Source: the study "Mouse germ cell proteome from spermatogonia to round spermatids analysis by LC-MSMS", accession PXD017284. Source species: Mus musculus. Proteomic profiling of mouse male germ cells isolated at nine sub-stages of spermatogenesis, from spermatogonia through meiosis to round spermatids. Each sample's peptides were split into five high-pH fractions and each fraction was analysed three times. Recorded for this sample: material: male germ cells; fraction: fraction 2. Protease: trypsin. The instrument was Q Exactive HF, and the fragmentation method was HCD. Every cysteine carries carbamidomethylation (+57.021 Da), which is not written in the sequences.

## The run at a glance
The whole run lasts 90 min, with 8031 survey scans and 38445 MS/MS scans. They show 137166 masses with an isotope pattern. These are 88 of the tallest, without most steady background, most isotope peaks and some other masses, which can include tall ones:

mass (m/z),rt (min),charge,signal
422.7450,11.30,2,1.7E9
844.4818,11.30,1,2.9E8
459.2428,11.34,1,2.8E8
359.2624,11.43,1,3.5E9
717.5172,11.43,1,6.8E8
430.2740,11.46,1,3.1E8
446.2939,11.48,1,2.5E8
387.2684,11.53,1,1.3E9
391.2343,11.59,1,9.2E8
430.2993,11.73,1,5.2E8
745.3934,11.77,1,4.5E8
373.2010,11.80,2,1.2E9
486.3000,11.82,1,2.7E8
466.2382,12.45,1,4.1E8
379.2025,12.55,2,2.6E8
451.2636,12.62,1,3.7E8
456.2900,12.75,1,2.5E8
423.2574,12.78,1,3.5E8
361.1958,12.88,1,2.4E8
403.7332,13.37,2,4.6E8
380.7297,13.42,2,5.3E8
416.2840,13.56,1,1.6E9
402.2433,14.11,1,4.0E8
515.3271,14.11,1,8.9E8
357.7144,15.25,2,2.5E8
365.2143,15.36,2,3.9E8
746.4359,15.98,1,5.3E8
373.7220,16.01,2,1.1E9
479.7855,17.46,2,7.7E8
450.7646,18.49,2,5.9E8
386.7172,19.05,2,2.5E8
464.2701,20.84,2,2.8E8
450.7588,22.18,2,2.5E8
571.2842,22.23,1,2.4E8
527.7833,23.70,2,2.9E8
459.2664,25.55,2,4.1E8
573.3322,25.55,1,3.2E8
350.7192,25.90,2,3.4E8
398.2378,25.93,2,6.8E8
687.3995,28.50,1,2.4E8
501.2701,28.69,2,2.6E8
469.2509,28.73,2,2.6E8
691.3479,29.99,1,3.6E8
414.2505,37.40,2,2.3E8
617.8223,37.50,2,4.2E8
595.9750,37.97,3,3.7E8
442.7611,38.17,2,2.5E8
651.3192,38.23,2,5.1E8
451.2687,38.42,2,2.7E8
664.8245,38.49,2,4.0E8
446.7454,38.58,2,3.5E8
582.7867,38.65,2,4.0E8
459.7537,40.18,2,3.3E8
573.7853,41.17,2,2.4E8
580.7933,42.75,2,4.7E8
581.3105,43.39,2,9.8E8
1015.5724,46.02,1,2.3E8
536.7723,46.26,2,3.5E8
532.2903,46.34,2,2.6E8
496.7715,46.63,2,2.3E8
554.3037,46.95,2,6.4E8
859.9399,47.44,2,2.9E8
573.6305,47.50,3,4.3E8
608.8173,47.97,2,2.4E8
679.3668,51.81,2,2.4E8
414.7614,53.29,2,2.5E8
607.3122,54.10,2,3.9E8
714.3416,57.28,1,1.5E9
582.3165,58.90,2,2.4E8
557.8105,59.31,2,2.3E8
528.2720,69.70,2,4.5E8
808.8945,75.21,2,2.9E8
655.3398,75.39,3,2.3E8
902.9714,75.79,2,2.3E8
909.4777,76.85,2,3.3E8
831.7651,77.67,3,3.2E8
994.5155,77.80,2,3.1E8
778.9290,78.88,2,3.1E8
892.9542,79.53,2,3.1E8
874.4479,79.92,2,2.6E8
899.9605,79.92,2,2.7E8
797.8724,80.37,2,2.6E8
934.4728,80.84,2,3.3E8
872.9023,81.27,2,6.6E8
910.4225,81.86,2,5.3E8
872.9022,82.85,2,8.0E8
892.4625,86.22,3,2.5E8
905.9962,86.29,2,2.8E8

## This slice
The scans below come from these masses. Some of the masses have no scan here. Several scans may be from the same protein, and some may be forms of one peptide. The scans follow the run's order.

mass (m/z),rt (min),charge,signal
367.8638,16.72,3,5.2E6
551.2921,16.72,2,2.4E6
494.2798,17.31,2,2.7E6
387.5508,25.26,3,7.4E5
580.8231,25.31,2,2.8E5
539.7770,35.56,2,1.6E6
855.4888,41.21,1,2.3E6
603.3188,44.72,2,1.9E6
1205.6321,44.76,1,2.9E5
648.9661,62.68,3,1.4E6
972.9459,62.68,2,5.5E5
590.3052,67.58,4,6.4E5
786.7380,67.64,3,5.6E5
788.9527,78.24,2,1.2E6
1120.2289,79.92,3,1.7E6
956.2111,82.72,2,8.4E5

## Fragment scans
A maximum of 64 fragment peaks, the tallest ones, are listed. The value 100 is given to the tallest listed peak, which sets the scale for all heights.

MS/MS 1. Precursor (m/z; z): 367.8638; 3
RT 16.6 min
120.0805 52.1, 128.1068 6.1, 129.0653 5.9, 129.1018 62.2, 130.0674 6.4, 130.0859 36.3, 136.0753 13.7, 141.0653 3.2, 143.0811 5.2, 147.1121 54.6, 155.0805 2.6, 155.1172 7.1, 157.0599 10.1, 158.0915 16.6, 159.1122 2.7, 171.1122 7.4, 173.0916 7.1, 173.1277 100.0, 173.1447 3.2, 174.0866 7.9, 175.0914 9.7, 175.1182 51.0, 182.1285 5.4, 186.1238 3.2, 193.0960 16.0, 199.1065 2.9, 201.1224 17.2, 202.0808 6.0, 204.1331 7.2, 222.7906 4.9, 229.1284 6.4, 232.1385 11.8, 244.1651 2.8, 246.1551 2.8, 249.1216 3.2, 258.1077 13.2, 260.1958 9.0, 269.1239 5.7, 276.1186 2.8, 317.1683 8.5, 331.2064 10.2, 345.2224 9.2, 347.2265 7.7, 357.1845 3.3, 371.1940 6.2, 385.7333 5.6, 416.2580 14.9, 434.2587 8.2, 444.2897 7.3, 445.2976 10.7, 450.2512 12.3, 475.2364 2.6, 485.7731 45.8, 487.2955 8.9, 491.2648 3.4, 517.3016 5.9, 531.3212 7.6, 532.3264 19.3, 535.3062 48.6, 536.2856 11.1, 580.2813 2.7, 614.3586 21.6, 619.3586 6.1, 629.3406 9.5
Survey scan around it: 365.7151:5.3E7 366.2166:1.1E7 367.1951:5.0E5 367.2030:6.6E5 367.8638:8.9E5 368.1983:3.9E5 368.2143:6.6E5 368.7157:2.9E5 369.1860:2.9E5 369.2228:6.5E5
Best match: MAERPTAVAR
Match probability: 99%
From: Anillin (Anln, Q8K298)
Fragment assignments:
175.12	y1
246.16	y2
345.22	y3
416.26	y4
517.30	y5
614.36	y6
385.73	y7^2
450.25	y8^2
485.77	y9^2
158.09	y1-17
229.13	y2-17
175.09	a2
357.18	int AER

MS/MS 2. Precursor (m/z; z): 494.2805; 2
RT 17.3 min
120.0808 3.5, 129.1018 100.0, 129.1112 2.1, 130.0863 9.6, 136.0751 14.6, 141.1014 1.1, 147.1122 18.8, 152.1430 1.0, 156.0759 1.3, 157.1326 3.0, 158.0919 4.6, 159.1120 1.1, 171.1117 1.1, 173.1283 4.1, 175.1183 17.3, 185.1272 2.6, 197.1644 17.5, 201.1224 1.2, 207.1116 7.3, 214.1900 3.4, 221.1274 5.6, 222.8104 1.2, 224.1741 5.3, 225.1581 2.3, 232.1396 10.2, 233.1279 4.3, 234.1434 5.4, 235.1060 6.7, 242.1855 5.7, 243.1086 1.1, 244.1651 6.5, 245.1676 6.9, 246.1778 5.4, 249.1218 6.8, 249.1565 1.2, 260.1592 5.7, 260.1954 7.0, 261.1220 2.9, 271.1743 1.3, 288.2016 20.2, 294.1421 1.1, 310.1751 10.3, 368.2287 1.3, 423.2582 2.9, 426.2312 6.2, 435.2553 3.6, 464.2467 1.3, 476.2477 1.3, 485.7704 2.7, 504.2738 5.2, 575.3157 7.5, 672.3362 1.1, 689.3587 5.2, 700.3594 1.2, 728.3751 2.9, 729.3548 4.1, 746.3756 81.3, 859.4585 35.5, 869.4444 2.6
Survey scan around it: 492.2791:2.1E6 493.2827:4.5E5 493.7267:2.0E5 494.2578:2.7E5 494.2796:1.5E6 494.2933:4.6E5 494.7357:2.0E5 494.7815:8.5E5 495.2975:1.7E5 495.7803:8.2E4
Best match: KIGNASELR
Match probability: 99%
From: Serine/threonine-protein kinase 17B (Stk17b, Q8BG48)
Fragment assignments:
175.12	y1
288.20	y2
504.27	y4
575.32	y5
689.36	y6
746.38	y7
859.46	y8
242.19	b2
700.36	b7
158.09	y1-17
271.17	y2-17
729.35	y7-17
224.17	b2-18
225.16	b2-17
214.19	a2
485.77	parent-17^2
171.11	int IG
243.11	int GNA
129.11	Imm-R

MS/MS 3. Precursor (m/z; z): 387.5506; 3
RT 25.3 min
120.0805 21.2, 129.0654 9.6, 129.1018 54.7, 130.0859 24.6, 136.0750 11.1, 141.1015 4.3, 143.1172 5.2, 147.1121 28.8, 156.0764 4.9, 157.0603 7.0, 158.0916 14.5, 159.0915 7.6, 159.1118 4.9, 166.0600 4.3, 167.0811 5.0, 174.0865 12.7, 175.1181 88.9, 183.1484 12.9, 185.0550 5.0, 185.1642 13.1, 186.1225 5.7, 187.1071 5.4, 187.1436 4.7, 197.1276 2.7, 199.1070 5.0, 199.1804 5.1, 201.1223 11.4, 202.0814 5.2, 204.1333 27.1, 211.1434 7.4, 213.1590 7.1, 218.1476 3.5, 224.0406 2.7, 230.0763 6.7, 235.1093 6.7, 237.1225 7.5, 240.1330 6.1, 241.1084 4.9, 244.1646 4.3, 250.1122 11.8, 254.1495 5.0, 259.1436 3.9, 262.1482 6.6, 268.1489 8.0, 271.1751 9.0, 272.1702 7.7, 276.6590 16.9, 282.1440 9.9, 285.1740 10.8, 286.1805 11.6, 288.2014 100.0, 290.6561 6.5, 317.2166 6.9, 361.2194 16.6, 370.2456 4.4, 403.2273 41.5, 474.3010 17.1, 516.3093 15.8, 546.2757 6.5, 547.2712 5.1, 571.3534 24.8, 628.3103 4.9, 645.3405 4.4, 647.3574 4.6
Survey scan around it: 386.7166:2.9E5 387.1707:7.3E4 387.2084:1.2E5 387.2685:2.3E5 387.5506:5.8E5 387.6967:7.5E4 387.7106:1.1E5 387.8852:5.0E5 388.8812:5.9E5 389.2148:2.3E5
Best match: KKEQMIDLR
Match probability: 99%
From: U3 small nucleolar RNA-associated protein 14 homolog B (Utp14b, Q6EJB6)
Fragment assignments:
175.12	y1
288.20	y2
403.23	y3
516.31	y4
647.36	y5
259.14	y6^3
129.10	b2^2
645.34	b5
158.09	y1-17
271.18	y2-17
628.31	b5-17

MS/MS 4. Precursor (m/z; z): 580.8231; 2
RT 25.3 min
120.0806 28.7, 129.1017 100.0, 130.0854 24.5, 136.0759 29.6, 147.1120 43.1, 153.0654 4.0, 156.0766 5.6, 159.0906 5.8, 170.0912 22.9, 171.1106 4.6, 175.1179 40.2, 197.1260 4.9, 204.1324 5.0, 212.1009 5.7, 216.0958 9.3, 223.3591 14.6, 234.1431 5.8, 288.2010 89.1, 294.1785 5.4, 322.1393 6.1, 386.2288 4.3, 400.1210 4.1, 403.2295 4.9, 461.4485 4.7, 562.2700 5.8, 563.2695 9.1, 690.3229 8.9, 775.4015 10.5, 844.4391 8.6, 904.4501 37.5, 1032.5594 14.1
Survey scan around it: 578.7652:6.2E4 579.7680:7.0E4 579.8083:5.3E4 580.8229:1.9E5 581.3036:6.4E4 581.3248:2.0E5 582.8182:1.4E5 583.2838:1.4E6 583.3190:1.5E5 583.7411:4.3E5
The same neutral mass as scan 3, in a different charge state and at about the same time. Recurring here: scan 3's y1, y2 and y3.
Best match: KKEQMIDLR
Match probability: 99%
From: U3 small nucleolar RNA-associated protein 14 homolog B (Utp14b, Q6EJB6)
Fragment assignments:
175.12	y1
288.20	y2
403.23	y3
775.40	y6
904.45	y7
1032.56	y8

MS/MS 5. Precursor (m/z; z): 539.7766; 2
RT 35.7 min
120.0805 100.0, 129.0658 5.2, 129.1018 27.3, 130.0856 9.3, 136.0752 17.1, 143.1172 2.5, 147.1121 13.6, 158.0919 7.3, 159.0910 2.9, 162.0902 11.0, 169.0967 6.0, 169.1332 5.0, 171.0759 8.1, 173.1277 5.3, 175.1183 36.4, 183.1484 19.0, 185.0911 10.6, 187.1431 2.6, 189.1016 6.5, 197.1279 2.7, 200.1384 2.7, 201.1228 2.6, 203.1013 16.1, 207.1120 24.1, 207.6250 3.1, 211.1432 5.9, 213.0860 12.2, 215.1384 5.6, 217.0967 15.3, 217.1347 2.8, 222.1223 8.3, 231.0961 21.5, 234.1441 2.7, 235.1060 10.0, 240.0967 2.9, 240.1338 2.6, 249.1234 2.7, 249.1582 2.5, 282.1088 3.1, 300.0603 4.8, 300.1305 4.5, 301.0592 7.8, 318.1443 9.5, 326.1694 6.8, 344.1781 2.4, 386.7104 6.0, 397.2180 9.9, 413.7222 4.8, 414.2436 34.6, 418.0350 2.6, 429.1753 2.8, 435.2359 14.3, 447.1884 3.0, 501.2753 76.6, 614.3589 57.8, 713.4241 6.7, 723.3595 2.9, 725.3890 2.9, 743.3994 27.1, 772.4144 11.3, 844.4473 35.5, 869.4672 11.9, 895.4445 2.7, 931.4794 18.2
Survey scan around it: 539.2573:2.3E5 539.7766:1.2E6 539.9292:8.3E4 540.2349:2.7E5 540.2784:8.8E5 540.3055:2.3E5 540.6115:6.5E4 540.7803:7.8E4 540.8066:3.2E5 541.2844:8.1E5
Best match: FSTEISPAAR
Match probability: 99%
From: UBX domain-containing protein 8 (Ubxn8, Q9QZ49)
Fragment assignments:
175.12	y1
414.24	y4
501.28	y5
614.36	y6
743.40	y7
844.45	y8
931.48	y9
235.11	b2
158.09	y1-17
397.22	y4-17
725.39	y7-18
413.72	y8-18^2
217.10	b2-18
318.14	b3-18
447.19	b4-18
207.11	a2
169.10	int PA
173.13	int IS-28
185.09	int SP
201.12	int IS
203.10	int TE-28
213.09	int TE-18
231.10	int TE
240.13	int PAA
326.17	int TEI-18
344.18	int TEI
120.08	Imm-F

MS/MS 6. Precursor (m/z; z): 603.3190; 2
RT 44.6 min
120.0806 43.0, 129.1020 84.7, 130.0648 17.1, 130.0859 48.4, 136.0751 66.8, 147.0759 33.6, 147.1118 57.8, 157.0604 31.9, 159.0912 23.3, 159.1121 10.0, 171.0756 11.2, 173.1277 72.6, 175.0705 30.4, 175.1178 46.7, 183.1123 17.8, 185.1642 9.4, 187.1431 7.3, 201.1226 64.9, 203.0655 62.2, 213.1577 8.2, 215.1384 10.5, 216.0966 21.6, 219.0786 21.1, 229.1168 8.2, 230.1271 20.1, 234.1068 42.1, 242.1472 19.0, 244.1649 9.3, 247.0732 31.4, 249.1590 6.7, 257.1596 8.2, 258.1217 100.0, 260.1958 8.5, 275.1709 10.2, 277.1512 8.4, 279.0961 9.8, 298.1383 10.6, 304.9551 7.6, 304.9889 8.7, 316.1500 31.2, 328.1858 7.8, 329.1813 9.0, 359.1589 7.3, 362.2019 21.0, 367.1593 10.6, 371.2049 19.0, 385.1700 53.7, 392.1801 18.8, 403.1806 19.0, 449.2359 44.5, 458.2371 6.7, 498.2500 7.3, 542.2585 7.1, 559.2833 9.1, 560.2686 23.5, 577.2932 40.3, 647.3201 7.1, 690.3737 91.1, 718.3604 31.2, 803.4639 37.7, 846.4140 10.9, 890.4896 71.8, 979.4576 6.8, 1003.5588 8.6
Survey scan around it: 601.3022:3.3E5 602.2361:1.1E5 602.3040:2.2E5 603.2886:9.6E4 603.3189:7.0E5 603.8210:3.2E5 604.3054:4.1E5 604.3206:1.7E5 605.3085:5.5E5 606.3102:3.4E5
Best match: SDLSILQSSQK
Match probability: 99%
From: U3 small nucleolar RNA-associated protein 14 homolog B (Utp14b, Q6EJB6)
Fragment assignments:
147.11	y1
275.17	y2
362.20	y3
449.24	y4
577.29	y5
690.37	y6
803.46	y7
890.49	y8
1003.56	y9
203.07	b2
316.15	b3
403.18	b4
129.10	y1-18
130.09	y1-17
257.16	y2-18
559.28	y5-18
560.27	y5-17
298.14	b3-18
385.17	b4-18
498.25	b5-18
175.07	a2
329.18	int LQS

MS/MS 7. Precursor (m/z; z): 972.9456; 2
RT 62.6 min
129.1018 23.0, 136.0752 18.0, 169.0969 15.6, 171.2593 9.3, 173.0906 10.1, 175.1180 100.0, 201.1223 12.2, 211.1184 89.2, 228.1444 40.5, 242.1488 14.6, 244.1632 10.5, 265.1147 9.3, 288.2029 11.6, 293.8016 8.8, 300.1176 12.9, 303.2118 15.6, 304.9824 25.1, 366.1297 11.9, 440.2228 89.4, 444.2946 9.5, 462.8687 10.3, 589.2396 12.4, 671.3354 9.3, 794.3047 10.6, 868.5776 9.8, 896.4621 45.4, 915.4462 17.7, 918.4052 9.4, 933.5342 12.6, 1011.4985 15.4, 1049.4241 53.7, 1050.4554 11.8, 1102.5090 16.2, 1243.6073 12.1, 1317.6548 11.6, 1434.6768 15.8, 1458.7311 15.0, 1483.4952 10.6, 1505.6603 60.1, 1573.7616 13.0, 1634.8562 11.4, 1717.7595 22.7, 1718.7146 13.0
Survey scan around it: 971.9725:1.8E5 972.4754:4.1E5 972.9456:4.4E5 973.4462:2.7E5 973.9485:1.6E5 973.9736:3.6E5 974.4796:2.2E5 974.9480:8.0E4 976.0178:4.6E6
Best match: ARPDSMFEDQMVYTVR
Match probability: 90%
From: Amidophosphoribosyltransferase (Ppat, Q8CIH9)
Fragment assignments:
175.12	y1
896.46	y7
1011.50	y8
1505.66	y12
1717.76	y14
228.14	b2
440.22	b4
1049.42	b9
589.24	b10^2
211.12	b2-17
201.12	int TV
265.11	int YT
300.12	int PDS
136.08	Imm-Y

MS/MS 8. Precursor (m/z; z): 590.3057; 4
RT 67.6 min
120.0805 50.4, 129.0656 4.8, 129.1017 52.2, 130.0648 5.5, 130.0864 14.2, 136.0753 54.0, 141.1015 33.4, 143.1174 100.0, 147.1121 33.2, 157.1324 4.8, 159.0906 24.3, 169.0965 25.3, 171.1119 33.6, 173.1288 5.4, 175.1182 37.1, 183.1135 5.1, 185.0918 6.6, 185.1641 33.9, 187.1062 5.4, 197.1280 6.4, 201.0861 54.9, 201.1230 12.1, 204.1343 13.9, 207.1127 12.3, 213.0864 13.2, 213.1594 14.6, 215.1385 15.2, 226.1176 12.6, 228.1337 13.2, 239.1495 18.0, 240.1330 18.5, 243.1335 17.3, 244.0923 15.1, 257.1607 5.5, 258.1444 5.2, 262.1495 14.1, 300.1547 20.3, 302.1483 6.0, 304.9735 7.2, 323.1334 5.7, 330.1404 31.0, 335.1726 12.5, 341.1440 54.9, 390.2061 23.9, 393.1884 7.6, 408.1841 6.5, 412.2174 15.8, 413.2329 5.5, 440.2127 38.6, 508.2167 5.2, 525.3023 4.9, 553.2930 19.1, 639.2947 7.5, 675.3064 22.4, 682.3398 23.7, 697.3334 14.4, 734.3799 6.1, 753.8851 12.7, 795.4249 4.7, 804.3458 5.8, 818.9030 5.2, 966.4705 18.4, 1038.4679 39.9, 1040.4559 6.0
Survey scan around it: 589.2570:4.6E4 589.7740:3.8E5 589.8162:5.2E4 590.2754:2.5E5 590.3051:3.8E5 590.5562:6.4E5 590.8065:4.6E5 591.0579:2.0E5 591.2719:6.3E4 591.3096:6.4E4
Best match: GLPAGDVLELVQKPHEGPGEMGK
Match probability: 90%
From: Polypeptide N-acetylgalactosaminyltransferase 1 (Galnt1, O08912)
Fragment assignments:
147.11	y1
204.13	y2
335.17	y3
675.31	y7
804.35	y8
1038.47	y10
697.33	y13^2
753.89	y14^2
171.11	b2
129.10	y1-18
130.09	y1-17
187.11	y2-17
639.29	y12-17^2
143.12	a2
226.12	int PAG
244.09	int AGD
341.14	int PAGD
440.21	int PAGDV
553.29	int PAGDVL

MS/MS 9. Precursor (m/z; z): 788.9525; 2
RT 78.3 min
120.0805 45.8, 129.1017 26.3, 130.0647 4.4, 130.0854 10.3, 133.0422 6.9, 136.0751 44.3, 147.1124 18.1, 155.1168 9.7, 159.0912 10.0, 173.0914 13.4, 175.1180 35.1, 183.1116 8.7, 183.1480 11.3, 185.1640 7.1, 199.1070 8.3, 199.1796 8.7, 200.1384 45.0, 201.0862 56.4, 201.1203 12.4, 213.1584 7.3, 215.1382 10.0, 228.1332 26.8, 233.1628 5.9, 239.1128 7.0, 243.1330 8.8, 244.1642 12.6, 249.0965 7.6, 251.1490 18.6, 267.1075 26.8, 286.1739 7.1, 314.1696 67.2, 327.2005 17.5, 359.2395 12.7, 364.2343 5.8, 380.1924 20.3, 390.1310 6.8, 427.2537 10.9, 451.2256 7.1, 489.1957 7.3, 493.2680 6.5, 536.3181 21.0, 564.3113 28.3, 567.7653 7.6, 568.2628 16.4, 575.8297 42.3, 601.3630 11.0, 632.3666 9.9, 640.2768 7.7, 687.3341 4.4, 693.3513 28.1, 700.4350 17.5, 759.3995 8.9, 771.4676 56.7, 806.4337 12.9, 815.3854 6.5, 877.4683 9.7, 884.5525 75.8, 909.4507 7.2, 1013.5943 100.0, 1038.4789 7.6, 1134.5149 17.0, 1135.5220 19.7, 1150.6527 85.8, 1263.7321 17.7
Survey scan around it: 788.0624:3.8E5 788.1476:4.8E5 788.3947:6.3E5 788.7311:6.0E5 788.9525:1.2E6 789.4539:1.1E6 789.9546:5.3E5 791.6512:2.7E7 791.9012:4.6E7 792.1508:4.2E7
Best match: AEILHEIAVLELAR
Match probability: 99%
From: Serine/threonine-protein kinase 17B (Stk17b, Q8BG48)
Fragment assignments:
175.12	y1
359.24	y3
601.36	y5
700.44	y6
771.47	y7
884.55	y8
1013.59	y9
1150.65	y10
575.83	y10^2
1263.73	y11
632.37	y11^2
201.09	b2
314.17	b3
427.25	b4
564.31	b5
693.35	b6
806.43	b7
877.47	b8
173.09	a2
286.17	a3
536.32	a5
185.16	int VL-28
213.16	int VL
215.14	int EI-28
239.11	int HE-28
243.13	int EI
249.10	int HE-18
251.15	int LH
267.11	int HE
364.23	int ILH
380.19	int LHE
451.23	int HEIA

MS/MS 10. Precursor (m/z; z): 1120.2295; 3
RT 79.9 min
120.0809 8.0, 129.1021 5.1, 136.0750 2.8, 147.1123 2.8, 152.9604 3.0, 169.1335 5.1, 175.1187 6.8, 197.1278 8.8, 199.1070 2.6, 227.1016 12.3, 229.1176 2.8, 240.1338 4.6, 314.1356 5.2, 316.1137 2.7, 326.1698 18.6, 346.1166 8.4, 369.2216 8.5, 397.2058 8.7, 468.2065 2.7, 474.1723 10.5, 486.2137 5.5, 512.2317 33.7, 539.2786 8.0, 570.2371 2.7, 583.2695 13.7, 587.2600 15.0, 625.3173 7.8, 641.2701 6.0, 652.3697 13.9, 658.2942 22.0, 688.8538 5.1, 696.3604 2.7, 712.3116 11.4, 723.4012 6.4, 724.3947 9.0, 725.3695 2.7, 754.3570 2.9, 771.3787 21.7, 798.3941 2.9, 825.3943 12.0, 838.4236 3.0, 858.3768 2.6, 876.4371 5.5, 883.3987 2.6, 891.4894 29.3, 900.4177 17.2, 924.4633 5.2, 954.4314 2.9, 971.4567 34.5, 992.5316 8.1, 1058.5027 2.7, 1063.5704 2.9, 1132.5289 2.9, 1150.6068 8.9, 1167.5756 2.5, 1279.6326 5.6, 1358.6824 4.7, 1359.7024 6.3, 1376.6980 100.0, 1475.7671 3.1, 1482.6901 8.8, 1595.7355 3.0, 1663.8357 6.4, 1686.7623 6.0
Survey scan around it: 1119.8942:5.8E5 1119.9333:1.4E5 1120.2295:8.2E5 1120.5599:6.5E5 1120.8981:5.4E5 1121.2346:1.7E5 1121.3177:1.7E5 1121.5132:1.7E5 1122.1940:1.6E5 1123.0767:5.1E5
Best match: CGQQLAIEAPVEADLVSTVPESATPAALGYATK as its M+1 isotope
Match probability: 99%
From: Amidophosphoribosyltransferase (Ppat, Q8CIH9)
Fragment assignments:
147.11	y1
539.28	y5
652.37	y6
723.40	y7
891.49	y9
992.53	y10
1063.57	y11
1150.61	y12
1279.63	y13
1376.70	y14
688.85	y14^2
1475.77	y15
1663.84	y17
346.12	b3
474.17	b4
587.26	b5
658.29	b6
771.38	b7
900.42	b8
971.46	b9
1167.58	b11
1482.69	b14
129.10	y1-18
1358.68	y14-18
570.24	b5-17
641.27	b6-17
754.36	b7-17
883.40	b8-17
954.43	b9-17
169.13	int PV-28
197.13	int PV
199.11	int TP
227.10	int PE
229.12	int VE
240.13	int PAA
314.14	int PES
316.11	int EAD
326.17	int PVE
397.21	int EAPV
486.21	int PESAT
512.23	int PVEAD
583.27	int PESATP
625.32	int PVEADL
136.08	Imm-Y

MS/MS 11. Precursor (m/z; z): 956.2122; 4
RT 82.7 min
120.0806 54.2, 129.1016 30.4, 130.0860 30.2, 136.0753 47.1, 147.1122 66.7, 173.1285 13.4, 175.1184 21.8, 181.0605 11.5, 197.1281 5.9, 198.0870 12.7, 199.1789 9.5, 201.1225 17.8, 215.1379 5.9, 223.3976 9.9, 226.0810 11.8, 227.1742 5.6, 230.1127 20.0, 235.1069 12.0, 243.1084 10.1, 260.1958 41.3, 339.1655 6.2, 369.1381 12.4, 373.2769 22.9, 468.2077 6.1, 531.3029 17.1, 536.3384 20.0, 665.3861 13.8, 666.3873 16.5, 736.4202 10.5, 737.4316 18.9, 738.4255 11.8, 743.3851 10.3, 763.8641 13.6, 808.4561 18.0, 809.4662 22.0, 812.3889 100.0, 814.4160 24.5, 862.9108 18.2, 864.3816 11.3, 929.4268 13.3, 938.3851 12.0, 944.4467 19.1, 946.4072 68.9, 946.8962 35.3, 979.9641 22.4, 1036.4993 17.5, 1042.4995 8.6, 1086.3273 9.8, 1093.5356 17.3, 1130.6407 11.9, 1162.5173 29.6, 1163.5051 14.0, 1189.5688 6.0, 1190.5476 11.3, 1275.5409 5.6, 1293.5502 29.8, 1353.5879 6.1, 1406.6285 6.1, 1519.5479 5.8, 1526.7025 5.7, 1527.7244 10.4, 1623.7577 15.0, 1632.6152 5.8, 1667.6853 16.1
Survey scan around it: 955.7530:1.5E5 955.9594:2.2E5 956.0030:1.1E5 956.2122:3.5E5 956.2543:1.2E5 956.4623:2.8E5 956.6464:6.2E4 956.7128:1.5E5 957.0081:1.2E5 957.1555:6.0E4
Best match: QGIGLSTSSDSEMITQLLAYTPPQEKDDAPDWVAR as its M+2 isotope
Match probability: 90%
From: Amidophosphoribosyltransferase (Ppat, Q8CIH9)
Fragment assignments:
175.12	y1
531.30	y4
743.39	y6
814.42	y7
1526.70	y13
763.86	y13^2
1623.76	y14
812.39	y14^2
862.91	y15^2
944.45	y16^2
979.96	y17^2
1036.50	y18^2
1162.52	b12
1293.55	b13
1406.63	b14
339.17	b4-17
929.43	b10-17
1275.54	b13-18
136.08	Imm-Y

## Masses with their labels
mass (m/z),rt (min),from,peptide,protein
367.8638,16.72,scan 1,MAERPTAVAR,Anln
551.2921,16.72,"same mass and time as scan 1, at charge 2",MAERPTAVAR,Anln
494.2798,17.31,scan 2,KIGNASELR,Stk17b
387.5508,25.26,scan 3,KKEQMIDLR,Utp14b
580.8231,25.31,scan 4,KKEQMIDLR,Utp14b
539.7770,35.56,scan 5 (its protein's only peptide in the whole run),FSTEISPAAR,Ubxn8 (rests on one peptide)
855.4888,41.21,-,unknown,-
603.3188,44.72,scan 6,SDLSILQSSQK,Utp14b
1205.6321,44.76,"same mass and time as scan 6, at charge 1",SDLSILQSSQK,Utp14b
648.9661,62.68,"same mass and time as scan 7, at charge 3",ARPDSMFEDQMVYTVR,Ppat
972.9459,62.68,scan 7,ARPDSMFEDQMVYTVR,Ppat
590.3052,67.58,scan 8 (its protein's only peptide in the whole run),GLPAGDVLELVQKPHEGPGEMGK,Galnt1 (rests on one peptide)
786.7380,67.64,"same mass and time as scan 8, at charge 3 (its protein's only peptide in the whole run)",GLPAGDVLELVQKPHEGPGEMGK,Galnt1 (rests on one peptide)
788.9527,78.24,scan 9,AEILHEIAVLELAR,Stk17b
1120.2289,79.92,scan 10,CGQQLAIEAPVEADLVSTVPESATPAALGYATK as its M+1 isotope,Ppat
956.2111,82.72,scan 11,QGIGLSTSSDSEMITQLLAYTPPQEKDDAPDWVAR as its M+2 isotope,Ppat

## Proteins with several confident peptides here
- Scans 2 and 9: 2 peptides of Serine/threonine-protein kinase 17B (Stk17b, Q8BG48). These scans cover residues 75-88 and 185-193 of its 372 residues.
- Scans 3, 4 and 6: 2 peptides of U3 small nucleolar RNA-associated protein 14 homolog B (Utp14b, Q6EJB6). These scans cover residues 538-546 and 729-739 of its 756 residues.
- Scans 7, 10 and 11: 3 peptides of Amidophosphoribosyltransferase (Ppat, Q8CIH9). These scans cover residues 138-172, 288-303 and 306-338 of its 517 residues.